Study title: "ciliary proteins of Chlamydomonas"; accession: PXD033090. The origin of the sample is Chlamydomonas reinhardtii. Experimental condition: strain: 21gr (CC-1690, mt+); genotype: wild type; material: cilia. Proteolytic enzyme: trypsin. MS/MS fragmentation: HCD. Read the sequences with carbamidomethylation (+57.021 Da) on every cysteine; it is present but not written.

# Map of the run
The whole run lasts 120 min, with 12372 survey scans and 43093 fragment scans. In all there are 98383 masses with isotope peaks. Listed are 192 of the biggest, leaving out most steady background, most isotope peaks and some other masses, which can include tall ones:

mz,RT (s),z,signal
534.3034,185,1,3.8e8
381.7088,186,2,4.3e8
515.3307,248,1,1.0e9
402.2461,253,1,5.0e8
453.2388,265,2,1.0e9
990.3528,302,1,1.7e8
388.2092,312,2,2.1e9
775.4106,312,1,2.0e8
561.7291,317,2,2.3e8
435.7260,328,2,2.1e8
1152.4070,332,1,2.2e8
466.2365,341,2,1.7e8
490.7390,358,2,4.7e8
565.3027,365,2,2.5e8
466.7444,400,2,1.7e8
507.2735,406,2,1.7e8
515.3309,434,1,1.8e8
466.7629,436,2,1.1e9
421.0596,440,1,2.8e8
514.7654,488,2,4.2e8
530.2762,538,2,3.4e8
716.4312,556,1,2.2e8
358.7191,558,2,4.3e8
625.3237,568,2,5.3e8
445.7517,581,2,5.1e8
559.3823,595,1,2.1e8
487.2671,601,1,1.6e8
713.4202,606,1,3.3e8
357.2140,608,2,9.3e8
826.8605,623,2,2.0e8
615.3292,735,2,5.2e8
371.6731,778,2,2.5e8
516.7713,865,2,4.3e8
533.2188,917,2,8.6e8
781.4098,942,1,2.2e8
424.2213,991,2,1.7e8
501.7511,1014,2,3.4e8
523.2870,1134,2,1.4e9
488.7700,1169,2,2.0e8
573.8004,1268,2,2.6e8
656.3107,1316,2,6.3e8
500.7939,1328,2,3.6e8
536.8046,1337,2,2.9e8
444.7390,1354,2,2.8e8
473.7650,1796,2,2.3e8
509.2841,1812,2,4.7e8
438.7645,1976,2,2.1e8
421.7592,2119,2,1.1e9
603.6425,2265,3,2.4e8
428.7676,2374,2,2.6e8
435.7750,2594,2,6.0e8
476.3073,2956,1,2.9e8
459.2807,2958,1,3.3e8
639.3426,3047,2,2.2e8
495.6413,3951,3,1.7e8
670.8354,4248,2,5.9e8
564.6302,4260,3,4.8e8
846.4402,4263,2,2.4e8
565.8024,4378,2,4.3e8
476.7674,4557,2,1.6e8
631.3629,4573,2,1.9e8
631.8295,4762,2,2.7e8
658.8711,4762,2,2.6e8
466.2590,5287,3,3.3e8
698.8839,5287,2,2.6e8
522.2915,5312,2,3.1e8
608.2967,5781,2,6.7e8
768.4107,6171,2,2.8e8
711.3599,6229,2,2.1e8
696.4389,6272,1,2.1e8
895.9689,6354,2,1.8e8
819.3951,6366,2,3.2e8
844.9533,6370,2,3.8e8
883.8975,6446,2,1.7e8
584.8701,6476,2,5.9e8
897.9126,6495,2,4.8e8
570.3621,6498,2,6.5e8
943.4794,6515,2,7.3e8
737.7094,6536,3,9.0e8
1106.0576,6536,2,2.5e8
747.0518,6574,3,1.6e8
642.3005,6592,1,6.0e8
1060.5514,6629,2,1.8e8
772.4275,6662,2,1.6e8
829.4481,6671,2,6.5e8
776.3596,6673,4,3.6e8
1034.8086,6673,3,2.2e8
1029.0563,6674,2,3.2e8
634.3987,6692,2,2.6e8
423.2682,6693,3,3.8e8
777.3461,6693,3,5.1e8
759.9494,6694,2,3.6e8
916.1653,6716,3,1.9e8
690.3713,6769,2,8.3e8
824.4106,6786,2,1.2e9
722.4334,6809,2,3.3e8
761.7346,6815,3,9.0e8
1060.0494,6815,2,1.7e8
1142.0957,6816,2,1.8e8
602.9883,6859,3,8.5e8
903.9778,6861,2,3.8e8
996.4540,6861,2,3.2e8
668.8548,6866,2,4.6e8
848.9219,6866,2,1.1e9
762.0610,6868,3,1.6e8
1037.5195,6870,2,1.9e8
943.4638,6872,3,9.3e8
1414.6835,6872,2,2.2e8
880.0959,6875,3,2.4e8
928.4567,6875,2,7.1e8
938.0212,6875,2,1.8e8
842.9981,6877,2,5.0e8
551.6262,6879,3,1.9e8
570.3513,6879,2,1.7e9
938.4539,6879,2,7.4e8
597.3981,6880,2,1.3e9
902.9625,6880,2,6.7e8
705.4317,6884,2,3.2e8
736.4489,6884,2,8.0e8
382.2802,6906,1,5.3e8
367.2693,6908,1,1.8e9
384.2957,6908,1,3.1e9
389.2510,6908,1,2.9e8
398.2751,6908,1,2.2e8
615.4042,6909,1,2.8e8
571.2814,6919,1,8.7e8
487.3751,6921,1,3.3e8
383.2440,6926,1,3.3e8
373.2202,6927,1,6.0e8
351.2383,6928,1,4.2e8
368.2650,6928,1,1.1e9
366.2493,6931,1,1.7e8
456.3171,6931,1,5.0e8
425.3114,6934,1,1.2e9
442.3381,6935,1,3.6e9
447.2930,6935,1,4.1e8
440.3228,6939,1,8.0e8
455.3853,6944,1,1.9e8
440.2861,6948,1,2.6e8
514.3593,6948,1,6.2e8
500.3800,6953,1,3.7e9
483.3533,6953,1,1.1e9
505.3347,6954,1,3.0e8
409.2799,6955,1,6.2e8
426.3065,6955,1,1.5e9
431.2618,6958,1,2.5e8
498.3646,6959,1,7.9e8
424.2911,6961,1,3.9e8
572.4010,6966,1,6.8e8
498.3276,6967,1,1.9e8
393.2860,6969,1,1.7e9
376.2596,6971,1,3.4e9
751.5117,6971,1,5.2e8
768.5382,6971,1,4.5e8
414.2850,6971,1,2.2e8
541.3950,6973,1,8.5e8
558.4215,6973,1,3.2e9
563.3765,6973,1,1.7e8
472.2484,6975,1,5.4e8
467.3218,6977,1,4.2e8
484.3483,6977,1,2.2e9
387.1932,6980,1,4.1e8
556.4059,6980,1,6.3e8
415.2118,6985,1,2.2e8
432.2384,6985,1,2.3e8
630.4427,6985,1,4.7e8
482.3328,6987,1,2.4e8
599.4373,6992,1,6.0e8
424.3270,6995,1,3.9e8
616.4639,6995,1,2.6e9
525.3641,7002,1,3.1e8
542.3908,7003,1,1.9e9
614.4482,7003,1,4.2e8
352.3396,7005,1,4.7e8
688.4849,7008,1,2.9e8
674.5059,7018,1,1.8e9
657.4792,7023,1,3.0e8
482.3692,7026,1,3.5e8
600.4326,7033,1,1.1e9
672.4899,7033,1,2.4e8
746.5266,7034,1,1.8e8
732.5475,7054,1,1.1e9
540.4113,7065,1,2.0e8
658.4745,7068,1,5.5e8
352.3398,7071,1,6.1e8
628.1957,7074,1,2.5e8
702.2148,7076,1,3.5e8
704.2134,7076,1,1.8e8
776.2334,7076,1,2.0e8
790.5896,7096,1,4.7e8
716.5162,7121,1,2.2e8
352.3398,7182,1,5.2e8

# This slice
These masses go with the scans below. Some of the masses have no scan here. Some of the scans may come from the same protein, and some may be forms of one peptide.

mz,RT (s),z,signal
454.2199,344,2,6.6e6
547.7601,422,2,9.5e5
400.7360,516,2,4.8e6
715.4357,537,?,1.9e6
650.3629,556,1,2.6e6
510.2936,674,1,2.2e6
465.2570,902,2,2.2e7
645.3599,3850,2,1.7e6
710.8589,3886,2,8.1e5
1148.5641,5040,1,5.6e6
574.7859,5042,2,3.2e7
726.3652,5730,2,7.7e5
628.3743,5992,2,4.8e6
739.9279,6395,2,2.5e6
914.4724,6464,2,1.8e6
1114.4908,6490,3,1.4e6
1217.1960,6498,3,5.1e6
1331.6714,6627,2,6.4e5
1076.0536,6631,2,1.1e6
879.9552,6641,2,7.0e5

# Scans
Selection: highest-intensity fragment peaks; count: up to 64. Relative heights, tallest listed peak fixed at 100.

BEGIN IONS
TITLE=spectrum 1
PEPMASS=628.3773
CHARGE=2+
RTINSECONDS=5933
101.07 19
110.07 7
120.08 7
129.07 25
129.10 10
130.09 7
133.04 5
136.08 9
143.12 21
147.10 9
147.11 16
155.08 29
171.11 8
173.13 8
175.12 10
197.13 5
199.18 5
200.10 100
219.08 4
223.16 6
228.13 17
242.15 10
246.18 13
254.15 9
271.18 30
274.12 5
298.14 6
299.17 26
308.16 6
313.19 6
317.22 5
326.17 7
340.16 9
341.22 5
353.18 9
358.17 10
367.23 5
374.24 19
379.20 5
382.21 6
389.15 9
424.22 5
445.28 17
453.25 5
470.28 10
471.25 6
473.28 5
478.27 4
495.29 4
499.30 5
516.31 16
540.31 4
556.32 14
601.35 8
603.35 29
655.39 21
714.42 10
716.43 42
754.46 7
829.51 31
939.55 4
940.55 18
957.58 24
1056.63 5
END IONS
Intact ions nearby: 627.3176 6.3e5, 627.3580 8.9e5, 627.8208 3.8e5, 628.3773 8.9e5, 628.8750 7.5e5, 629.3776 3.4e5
Fragment ions:
ion	m/z
b3	200.10
y8	716.43
y9	829.51
a4	271.18
y7	603.35
b4	299.17
b2	129.07
y10	957.58
internal AV-CO	143.12
y4	374.24
a2	101.07
y10-NH3	940.55
y5	445.28
internal VQ	228.13
y1	147.11
y6	516.31
y2	246.18
internal QL	242.15
y10-H2O++	470.28
y1-H2O	129.10
internal AV	171.11
y1-NH3	130.09
internal VQL	341.22
y3	317.22
b6	540.31
What it could be: {"GAAVQLLSAAGAVK": 0.90}
Source protein: Uncharacterized protein (CHLRE_09g392867v5, A0A2K3DCH9)

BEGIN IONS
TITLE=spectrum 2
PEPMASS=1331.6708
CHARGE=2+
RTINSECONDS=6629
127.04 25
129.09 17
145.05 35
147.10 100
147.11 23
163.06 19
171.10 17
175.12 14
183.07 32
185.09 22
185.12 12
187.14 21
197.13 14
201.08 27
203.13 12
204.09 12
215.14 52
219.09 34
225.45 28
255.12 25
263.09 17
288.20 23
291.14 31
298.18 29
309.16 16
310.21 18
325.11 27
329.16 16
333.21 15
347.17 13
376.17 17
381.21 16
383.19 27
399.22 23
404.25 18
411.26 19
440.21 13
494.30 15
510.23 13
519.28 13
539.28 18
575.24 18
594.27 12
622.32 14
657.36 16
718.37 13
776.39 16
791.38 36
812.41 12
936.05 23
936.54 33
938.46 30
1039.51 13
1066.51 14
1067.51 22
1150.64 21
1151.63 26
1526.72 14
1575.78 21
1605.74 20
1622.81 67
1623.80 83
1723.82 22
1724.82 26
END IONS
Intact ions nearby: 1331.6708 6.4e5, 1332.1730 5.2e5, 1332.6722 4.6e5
Fragment ions:
ion	m/z
y16	1622.81
b2	215.14
y8	791.38
y9	938.46
y17 isotope	1724.82
y1	147.11
y17	1723.82
y10 isotope	1067.51
a2	187.14
b4-H2O	411.26
b3-H2O	310.21
y4	404.25
y3	333.21
y10	1066.51
b2-H2O	197.13
y5	519.28
b10	1039.51
What it could be: {"LTITTTGSYTPGTTTVQFGNTDASVK with an M+1 precursor": 0.90}
Source protein: a variant or close relative of Uncharacterized protein (CHLRE_09g392867v5, A0A2K3DCH9)

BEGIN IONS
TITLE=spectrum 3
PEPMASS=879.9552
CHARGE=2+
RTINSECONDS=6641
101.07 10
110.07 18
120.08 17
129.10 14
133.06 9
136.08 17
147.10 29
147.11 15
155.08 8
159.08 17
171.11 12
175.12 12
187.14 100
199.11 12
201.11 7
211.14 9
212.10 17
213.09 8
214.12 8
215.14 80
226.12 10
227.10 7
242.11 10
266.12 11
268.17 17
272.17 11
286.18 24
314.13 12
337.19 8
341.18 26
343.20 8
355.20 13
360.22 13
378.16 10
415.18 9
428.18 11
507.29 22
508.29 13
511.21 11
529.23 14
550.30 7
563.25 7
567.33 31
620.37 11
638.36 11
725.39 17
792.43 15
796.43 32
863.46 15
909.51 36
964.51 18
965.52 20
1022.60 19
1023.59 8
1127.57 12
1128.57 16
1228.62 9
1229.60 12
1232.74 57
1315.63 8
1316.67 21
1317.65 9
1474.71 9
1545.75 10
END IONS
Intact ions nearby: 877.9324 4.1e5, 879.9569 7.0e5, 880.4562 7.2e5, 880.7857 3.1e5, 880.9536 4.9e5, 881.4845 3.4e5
Fragment ions:
ion	m/z
a2	187.14
b2	215.14
b3	286.18
y4	507.29
y9 isotope	965.52
y9	964.51
b3-H2O	268.17
immonium Y	136.08
immonium F	120.08
y10 isotope	1128.57
y1	147.11
y8	863.46
y7	792.43
y1-H2O	129.10
y3	360.22
b4-H2O	355.20
y10	1127.57
y5	620.37
y11	1228.62
y3-NH3	343.20
What it could be: {"TLASASTYTAGDIFNVK": 0.99}
Source protein: Uncharacterized protein (CHLRE_09g392867v5, A0A2K3DCH9)

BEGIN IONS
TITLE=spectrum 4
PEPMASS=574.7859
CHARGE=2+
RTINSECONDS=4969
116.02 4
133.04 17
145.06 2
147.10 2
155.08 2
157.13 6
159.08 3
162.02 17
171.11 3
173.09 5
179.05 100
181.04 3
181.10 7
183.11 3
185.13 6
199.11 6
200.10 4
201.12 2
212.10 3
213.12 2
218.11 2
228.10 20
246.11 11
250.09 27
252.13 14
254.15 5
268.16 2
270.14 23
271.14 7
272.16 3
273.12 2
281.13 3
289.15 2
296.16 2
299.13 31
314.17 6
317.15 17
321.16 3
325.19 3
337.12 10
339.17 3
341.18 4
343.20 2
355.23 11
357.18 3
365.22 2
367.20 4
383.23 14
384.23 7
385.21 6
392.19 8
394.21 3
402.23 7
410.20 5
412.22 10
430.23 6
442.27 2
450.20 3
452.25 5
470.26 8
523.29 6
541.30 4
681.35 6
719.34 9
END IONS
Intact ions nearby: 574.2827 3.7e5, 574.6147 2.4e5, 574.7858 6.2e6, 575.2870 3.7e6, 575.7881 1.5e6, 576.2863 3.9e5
Fragment ions:
ion	m/z
y1	179.05
b4-H2O	299.13
y2	250.09
internal PTA	270.14
b3-H2O	228.10
b4	317.15
immonium C(cam)	133.04
internal TALP	383.23
internal PTA-H2O	252.13
b3	246.11
y3	337.12
b5-H2O	412.22
y7	719.34
internal PTALS	470.26
internal PT-H2O	181.10
a5	402.23
b5	430.23
internal AL-CO	157.13
internal PT	199.11
internal AL	185.13
b8-H2O	681.35
internal TA	173.09
internal ALS-H2O	254.15
internal PTALSA	541.30
internal ALS	272.16
internal GT	159.08
internal PT-CO	171.11
y4	450.20
internal LS-H2O	183.11
a4	289.15
a3	218.11
b2	145.06
internal TA-H2O	155.08
internal GTAL	343.20
internal LS	201.12
What it could be: {"SGTALPTALSAC": 0.99}
Source protein: Uncharacterized protein (CHLRE_09g392867v5, A0A2K3DCH9)

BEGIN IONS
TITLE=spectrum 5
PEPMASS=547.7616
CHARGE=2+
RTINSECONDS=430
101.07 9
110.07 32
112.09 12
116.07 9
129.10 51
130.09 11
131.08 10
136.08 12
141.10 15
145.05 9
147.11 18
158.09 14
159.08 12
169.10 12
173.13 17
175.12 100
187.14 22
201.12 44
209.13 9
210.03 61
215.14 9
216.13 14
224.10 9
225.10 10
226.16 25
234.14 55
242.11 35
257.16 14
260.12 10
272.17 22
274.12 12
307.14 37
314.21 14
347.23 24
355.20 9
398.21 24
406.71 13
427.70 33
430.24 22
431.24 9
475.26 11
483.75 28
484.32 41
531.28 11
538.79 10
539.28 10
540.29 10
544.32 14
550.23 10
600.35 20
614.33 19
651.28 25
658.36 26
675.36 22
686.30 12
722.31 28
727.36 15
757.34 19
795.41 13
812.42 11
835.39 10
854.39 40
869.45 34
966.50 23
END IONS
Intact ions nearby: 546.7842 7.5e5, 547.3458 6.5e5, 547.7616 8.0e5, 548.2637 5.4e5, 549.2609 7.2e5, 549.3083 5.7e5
Fragment ions:
ion	m/z
y1-H2O	129.10
y2	307.14
b3-H2O	242.11
y7	722.31
y6	651.28
y1	147.11
b2	159.08
y1-NH3	130.09
a2	131.08
y5	550.23
b3	260.12
y8	835.39
b4-H2O	355.20
What it could be: {"ASTLATGADCK": 0.99}
Source protein: a variant or close relative of Uncharacterized protein (CHLRE_09g392867v5, A0A2K3DCH9)

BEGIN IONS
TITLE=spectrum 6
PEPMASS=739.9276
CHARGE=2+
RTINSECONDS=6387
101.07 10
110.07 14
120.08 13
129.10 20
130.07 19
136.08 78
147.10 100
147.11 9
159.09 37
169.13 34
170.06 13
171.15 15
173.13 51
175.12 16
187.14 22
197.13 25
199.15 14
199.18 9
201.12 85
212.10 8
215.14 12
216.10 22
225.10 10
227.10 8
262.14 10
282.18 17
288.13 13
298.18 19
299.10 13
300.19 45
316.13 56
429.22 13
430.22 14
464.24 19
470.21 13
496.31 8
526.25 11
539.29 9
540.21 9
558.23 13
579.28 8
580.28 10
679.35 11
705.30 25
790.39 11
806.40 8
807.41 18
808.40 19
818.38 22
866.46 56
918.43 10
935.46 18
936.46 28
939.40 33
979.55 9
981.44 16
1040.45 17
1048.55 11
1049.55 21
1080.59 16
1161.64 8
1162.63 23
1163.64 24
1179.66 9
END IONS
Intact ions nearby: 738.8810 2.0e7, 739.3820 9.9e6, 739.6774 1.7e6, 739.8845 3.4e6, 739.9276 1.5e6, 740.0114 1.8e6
Fragment ions:
ion	m/z
b2	201.12
immonium Y	136.08
y8	866.46
a2	173.13
b3	300.19
y11-NH3 isotope	1163.64
y11-NH3	1162.63
y1-H2O	129.10
b3-H2O	282.18
y10	1080.59
y1	147.11
y11	1179.66
y9	979.55
What it could be: {"TVVVTLPATSTVYK": 0.90}
Source protein: a variant or close relative of Uncharacterized protein (CHLRE_09g392867v5, A0A2K3DCH9)
Further peaks fit a co-eluting peptide: FDHSAFIYPVTPNSDTYDK [z=3] - y2 262.14, y4 526.25, b5 558.23, b6 705.30, b7 818.38, y8 939.40, b8 981.44, y9 1040.45

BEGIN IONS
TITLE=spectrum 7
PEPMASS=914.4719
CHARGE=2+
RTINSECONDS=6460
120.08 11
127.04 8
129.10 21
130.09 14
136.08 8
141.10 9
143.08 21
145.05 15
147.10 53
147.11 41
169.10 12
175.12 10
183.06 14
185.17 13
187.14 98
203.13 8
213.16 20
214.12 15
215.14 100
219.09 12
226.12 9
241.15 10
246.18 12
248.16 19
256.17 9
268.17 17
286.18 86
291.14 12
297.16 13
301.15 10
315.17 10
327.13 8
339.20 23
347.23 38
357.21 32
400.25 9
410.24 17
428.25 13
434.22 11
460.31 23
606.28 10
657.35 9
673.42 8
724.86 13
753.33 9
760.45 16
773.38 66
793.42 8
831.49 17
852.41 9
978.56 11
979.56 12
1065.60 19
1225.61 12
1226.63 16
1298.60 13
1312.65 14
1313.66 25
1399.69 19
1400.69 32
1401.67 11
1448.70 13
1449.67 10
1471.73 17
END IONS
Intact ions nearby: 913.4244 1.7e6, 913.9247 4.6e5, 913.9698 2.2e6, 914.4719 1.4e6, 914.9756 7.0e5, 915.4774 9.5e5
Fragment ions:
ion	m/z
b2	215.14
a2	187.14
b3	286.18
y1	147.11
y3	347.23
y13 isotope	1400.69
b4	357.21
y12 isotope	1313.66
y4	460.31
b4-H2O	339.20
y1-H2O	129.10
internal AA	143.08
internal VI	213.16
y10	1065.60
y13	1399.69
b5-H2O	410.24
y8	831.49
b3-H2O	268.17
y7	760.45
internal NV	214.12
y12	1312.65
y1-NH3	130.09
b5	428.25
internal VI-CO	185.17
y9 isotope	979.56
y2	246.18
y11	1225.61
immonium F	120.08
y9	978.56
internal SNV	301.15
internal LAA	256.17
a5	400.25
y6	673.42
What it could be: {"TLAAASSCSFASNVITVK with an M+1 precursor": 0.99}
Source protein: a variant or close relative of Uncharacterized protein (CHLRE_09g392867v5, A0A2K3DCH9)

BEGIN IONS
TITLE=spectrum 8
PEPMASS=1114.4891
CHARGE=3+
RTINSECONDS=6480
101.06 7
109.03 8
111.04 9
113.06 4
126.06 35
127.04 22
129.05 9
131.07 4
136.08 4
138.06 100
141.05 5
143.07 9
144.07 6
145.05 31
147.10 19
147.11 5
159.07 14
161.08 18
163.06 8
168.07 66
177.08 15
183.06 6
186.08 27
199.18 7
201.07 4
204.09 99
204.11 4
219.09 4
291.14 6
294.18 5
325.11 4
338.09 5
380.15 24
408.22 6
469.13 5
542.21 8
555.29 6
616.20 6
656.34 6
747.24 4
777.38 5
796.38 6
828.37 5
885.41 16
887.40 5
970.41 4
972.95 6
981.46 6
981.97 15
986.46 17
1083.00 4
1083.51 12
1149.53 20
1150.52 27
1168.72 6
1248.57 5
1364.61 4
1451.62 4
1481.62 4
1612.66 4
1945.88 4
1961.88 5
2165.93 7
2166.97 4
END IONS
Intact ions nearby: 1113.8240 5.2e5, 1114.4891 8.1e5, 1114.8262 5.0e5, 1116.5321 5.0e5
Fragment ions:
ion	m/z
oxonium HexNAc fragment	138.06
oxonium HexNAc	204.09
oxonium HexNAc-2H2O	168.07
oxonium HexNAc-H2O	186.08
y10 isotope	1150.52
y10	1149.53
y9	986.46
Y0++	981.97
Y1++	1083.51
a2	199.18
oxonium HexNAc fragment	144.07
y3	408.22
y4	555.29
y5	656.34
y7	828.37
y11	1248.57
y2	294.18
y1	147.11
immonium Y	136.08
What it could be: {"LLGNTTDVYASGDTFNFK with an N-glycan of about 1379 Da, composition not settled": 0.90}
Source protein: a variant or close relative of Uncharacterized protein (CHLRE_09g392867v5, A0A2K3DCH9)

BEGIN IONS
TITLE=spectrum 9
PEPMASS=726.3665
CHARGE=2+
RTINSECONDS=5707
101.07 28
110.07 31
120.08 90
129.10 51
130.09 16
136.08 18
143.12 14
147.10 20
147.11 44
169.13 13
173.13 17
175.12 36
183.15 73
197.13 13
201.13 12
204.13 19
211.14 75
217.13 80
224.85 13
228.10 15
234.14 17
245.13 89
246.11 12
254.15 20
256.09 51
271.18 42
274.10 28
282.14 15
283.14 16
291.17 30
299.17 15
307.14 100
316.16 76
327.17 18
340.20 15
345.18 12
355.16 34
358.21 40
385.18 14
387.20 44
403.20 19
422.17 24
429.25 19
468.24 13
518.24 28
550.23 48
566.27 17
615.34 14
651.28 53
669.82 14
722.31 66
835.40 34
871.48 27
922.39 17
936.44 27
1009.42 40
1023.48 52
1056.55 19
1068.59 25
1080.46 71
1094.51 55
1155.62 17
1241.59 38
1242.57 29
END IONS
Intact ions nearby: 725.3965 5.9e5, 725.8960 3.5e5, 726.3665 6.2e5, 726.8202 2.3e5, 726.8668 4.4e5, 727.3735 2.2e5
Against scan 5, the neutral mass is about 357.21 Da heavier. Recurring here: scan 5's y1, y2, y5, y6, y7 and y8.
Fragment ions:
ion	m/z
y2	307.14
immonium F	120.08
internal PF	245.13
internal PF-CO	217.13
internal PFA	316.16
b2	211.14
a2	183.15
y7	722.31
y11	1094.51
y6	651.28
y10	1023.48
y1-H2O	129.10
y5	550.23
y1	147.11
b3	358.21
y12	1241.59
y8	835.40
y9	936.44
y3	422.17
b4	429.25
internal PFAS	403.20
y1-NH3	130.09
b3-H2O	340.20
y13++	669.82
What it could be: {"LPFASTLATGADCK": 0.99}
Source protein: a variant or close relative of Uncharacterized protein (CHLRE_09g392867v5, A0A2K3DCH9)

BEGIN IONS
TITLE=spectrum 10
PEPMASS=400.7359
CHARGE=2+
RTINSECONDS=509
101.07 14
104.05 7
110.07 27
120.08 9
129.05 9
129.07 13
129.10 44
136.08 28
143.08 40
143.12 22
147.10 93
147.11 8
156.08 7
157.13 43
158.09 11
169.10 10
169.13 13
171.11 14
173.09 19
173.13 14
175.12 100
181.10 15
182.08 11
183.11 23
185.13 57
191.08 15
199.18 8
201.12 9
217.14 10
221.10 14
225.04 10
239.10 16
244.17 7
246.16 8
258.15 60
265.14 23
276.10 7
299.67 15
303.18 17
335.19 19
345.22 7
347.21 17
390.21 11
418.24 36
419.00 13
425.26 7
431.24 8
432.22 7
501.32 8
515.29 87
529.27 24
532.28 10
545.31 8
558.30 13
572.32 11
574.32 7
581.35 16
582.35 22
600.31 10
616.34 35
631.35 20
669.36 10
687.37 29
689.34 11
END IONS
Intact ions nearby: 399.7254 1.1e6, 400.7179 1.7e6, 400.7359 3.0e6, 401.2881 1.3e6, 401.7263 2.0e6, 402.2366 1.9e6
Fragment ions:
ion	m/z
y1	175.12
y5	515.29
y5++	258.15
b2	185.13
a2	157.13
y4	418.24
y6	616.34
y7-H2O++	335.19
internal AT	173.09
y3	347.21
y6-H2O++	299.67
y1-NH3	158.09
internal PA	169.10
y7-H2O	669.36
y2	246.16
What it could be: {"IATPATAR": 0.99}
Source protein: a variant or close relative of Uncharacterized protein (CHLRE_09g392867v5, A0A2K3DCH9)

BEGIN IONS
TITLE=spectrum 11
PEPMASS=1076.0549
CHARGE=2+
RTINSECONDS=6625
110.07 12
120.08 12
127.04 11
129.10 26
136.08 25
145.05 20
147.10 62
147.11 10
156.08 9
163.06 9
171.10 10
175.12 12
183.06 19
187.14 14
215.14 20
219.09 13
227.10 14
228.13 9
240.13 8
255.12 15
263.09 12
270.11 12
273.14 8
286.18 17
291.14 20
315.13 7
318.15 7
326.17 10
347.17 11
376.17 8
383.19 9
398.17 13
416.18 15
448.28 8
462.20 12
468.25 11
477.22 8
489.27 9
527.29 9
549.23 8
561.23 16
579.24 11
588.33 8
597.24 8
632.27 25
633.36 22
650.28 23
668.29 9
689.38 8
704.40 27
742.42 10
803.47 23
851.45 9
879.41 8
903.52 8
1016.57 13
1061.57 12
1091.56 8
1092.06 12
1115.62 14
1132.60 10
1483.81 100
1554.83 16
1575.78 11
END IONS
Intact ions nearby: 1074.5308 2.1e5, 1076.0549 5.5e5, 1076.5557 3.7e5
Fragment ions:
ion	m/z
y15	1483.81
y7	704.40
y1-H2O	129.10
immonium Y	136.08
y8	803.47
b7-H2O	650.28
y6	633.36
y16	1554.83
b5-H2O	416.18
y11	1115.62
y10	1016.57
internal PGD	270.11
internal PGDVV	468.25
b6-H2O	579.24
b17	1575.78
y1	147.11
y15++	742.42
b7	668.29
internal VAG	228.13
y4	448.28
b4-H2O	315.13
What it could be: {"TSSGTYAPGDVVNVVAGQSTLK": 0.90}
Source protein: Uncharacterized protein (CHLRE_09g392867v5, A0A2K3DCH9)

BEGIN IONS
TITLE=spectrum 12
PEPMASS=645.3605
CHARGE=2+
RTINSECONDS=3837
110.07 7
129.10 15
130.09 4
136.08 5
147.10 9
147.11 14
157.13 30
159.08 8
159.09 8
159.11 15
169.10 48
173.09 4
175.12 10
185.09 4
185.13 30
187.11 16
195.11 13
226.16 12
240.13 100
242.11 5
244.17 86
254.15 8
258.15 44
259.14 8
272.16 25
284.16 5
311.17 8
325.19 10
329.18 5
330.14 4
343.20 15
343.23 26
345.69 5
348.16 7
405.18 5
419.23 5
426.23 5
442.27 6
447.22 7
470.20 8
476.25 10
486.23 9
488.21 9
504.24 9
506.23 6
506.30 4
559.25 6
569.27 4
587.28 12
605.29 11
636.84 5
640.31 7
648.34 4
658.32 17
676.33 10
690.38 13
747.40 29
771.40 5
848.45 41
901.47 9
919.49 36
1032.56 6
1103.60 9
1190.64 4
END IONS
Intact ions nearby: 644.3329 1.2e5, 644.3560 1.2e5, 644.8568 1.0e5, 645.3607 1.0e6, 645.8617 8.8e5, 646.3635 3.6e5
Fragment ions:
ion	m/z
b3-H2O	240.13
y2	244.17
b2-H2O	169.10
b3	258.15
y8	848.45
y9	919.49
internal AL	185.13
internal AL-CO	157.13
y7	747.40
y3	343.23
internal SAL	272.16
b2	187.11
internal SALA	343.20
y1-H2O	129.10
a2	159.11
y1	147.11
y6	690.38
y2-H2O	226.16
y9-H2O	901.47
internal SAL-H2O	254.15
internal SA	159.08
internal PSYV	447.22
internal PSY	348.16
b5	442.27
internal GPSY	405.18
immonium Y	136.08
p-NH3++	636.84
internal GPS	242.11
y6++	345.69
y1-NH3	130.09
y12	1190.64
internal PS	185.09
internal AT	173.09
y4	506.30
What it could be: {"VSALATGPSYVPK": 0.99}
Source protein: a variant or close relative of Uncharacterized protein (CHLRE_09g392867v5, A0A2K3DCH9)

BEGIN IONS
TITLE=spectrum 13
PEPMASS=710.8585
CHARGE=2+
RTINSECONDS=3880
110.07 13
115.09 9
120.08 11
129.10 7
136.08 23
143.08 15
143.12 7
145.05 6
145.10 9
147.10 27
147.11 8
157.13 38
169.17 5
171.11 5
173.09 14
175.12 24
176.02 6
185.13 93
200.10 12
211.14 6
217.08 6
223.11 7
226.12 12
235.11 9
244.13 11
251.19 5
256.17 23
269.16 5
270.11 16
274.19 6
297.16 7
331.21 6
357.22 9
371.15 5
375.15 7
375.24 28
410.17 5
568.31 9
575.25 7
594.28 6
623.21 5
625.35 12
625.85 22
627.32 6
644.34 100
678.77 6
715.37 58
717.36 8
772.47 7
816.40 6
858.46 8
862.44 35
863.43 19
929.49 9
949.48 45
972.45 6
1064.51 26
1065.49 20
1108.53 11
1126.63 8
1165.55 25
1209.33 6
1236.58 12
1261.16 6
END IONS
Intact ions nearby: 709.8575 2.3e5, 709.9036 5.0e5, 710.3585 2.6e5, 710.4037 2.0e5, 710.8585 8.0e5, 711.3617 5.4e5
Fragment ions:
ion	m/z
y6	644.34
b2	185.13
y7	715.37
y9	949.48
a2	157.13
y8	862.44
y3	375.24
y10	1064.51
y11	1165.55
y1	175.12
b3	256.17
internal PGD	270.11
internal AA	143.08
internal AT	173.09
y12	1236.58
internal APG	226.12
internal AAT	244.13
immonium F	120.08
internal SF	235.11
internal AA-CO	115.09
b4	357.22
internal AT-CO	145.10
internal ATDS	375.15
y6-NH3	627.32
y2	274.19
internal TD	217.08
What it could be: {"LAATDSFAPGDTVR": 0.99}
Source protein: a variant or close relative of Uncharacterized protein (CHLRE_09g392867v5, A0A2K3DCH9)

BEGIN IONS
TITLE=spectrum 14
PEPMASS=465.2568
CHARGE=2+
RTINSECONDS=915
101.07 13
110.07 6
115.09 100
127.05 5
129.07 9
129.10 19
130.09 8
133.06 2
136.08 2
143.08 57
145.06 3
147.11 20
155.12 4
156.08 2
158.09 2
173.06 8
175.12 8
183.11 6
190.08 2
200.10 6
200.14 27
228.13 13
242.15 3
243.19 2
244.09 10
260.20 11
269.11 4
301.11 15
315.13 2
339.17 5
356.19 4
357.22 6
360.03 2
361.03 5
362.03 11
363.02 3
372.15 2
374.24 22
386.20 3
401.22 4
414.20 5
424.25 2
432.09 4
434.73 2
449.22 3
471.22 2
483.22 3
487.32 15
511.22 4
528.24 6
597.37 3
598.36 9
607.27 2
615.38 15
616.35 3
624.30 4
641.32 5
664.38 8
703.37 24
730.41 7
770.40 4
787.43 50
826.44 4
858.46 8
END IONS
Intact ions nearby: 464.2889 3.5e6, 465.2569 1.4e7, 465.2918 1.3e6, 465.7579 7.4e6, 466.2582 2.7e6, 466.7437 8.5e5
Fragment ions:
ion	m/z
a2	115.09
b2	143.08
y7	787.43
internal LN-CO	200.14
y3	374.24
y1	147.11
y1-H2O	129.10
internal GDQ	301.11
y4	487.32
y5	615.38
internal LN	228.13
immonium Q	101.07
y2	260.20
internal DQ	244.09
y5-NH3	598.36
internal AG	129.07
y8	858.46
internal GD	173.06
y1-NH3	130.09
y6	730.41
y3-NH3	357.22
b3	200.10
internal GDQL	414.20
y7-NH3	770.40
internal QLN	356.19
internal GD-CO	145.06
internal QL	242.15
internal AGDQ	372.15
b4	315.13
internal DQLN	471.22
What it could be: {"AAGDQLNIK": 0.99}
Source protein: a variant or close relative of Uncharacterized protein (CHLRE_09g392867v5, A0A2K3DCH9)

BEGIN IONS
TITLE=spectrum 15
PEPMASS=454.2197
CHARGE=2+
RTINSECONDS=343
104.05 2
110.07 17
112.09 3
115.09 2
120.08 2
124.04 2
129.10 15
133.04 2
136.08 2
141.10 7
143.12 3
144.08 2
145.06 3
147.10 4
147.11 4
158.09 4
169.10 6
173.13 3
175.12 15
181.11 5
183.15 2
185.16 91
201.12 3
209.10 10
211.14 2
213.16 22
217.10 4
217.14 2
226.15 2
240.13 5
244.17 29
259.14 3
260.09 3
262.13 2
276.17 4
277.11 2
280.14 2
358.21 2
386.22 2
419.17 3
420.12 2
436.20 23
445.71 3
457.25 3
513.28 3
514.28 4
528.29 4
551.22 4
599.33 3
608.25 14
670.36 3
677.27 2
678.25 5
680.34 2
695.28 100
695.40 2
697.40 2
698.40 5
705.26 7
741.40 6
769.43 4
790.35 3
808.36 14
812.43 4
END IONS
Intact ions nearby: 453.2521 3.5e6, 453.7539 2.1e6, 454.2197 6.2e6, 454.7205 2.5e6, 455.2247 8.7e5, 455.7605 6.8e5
Fragment ions:
ion	m/z
y6	695.28
a2	185.16
y3	436.20
b2	213.16
y1	175.12
y7	808.36
y5	608.25
y6-NH3	678.25
y1-NH3	158.09
y4	551.22
y2	276.17
y2-NH3	259.14
internal LS-CO	173.13
immonium R-NH3	112.09
y7-H2O	790.35
internal SG	145.06
internal LS	201.12
internal SGD	260.09
y3-NH3	419.17
y6-H2O	677.27
immonium C(cam)	133.04
internal SGDC	420.12
What it could be: {"VLSGDCTR": 0.99}
Source protein: a variant or close relative of Uncharacterized protein (CHLRE_09g392867v5, A0A2K3DCH9)

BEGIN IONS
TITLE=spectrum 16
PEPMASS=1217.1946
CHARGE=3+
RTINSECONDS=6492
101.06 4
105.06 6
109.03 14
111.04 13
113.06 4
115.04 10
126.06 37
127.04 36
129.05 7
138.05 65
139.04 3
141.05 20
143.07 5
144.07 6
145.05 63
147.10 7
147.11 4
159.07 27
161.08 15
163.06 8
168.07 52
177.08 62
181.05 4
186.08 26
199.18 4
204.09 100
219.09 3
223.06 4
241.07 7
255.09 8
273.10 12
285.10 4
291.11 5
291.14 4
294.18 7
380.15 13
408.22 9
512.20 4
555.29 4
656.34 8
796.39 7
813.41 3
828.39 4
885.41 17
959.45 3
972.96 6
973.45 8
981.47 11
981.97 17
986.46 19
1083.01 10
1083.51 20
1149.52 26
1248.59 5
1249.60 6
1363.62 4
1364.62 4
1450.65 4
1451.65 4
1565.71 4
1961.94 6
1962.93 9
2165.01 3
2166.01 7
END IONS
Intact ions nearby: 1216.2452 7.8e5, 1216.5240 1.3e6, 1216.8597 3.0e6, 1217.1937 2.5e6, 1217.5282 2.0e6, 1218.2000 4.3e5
Fragment ions:
ion	m/z
oxonium HexNAc	204.09
oxonium HexNAc fragment	138.05
oxonium HexNAc-2H2O	168.07
y10	1149.52
oxonium HexNAc-H2O	186.08
Y1++	1083.51
y9	986.46
Y0++	981.97
Y0	1962.93
y3	408.22
y5	656.34
y2	294.18
Y1	2166.01
oxonium HexNAc fragment	144.07
y11 isotope	1249.60
y11	1248.59
y4	555.29
a2	199.18
y12 isotope	1364.62
oxonium HexHexNAcFuc	512.20
y14	1565.71
y1	147.11
y12	1363.62
y7	828.39
What it could be: {"LLGNTTDVYASGDTFNFK with an N-glycan of about 1687 Da, composition not settled": 0.90}
Source protein: a variant or close relative of Uncharacterized protein (CHLRE_09g392867v5, A0A2K3DCH9)

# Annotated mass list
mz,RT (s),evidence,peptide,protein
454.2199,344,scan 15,VLSGDCTR,a variant or close relative of Uncharacterized protein (A0A2K3DCH9)
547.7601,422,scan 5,ASTLATGADCK,a variant or close relative of Uncharacterized protein (A0A2K3DCH9)
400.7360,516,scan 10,IATPATAR,a variant or close relative of Uncharacterized protein (A0A2K3DCH9)
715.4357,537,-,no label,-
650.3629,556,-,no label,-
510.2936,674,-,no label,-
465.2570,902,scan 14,AAGDQLNIK,a variant or close relative of Uncharacterized protein (A0A2K3DCH9)
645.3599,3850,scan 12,VSALATGPSYVPK,a variant or close relative of Uncharacterized protein (A0A2K3DCH9)
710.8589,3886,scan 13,LAATDSFAPGDTVR,a variant or close relative of Uncharacterized protein (A0A2K3DCH9)
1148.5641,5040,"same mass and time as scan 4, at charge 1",SGTALPTALSAC,Uncharacterized protein (A0A2K3DCH9)
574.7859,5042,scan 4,SGTALPTALSAC,Uncharacterized protein (A0A2K3DCH9)
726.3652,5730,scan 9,LPFASTLATGADCK,a variant or close relative of Uncharacterized protein (A0A2K3DCH9)
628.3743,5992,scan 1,GAAVQLLSAAGAVK,Uncharacterized protein (A0A2K3DCH9)
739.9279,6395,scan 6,TVVVTLPATSTVYK,a variant or close relative of Uncharacterized protein (A0A2K3DCH9)
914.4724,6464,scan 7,TLAAASSCSFASNVITVK with an M+1 precursor,a variant or close relative of Uncharacterized protein (A0A2K3DCH9)
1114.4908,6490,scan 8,LLGNTTDVYASGDTFNFK plus an N-glycan near 1379 Da; its composition is open,a variant or close relative of Uncharacterized protein (A0A2K3DCH9)
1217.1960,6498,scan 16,LLGNTTDVYASGDTFNFK plus an N-glycan near 1687 Da; its composition is open,a variant or close relative of Uncharacterized protein (A0A2K3DCH9)
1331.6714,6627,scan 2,LTITTTGSYTPGTTTVQFGNTDASVK with an M+1 precursor,a variant or close relative of Uncharacterized protein (A0A2K3DCH9)
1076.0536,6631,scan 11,TSSGTYAPGDVVNVVAGQSTLK,Uncharacterized protein (A0A2K3DCH9)
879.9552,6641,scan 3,TLASASTYTAGDIFNVK,Uncharacterized protein (A0A2K3DCH9)

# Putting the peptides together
- Scans 1, 2, 3, 4, 5, 6, 7, 8, 9, 10, 11, 12, 13, 14, 15 and 16: 15 peptides of Uncharacterized protein (CHLRE_09g392867v5, A0A2K3DCH9) or of its close relatives.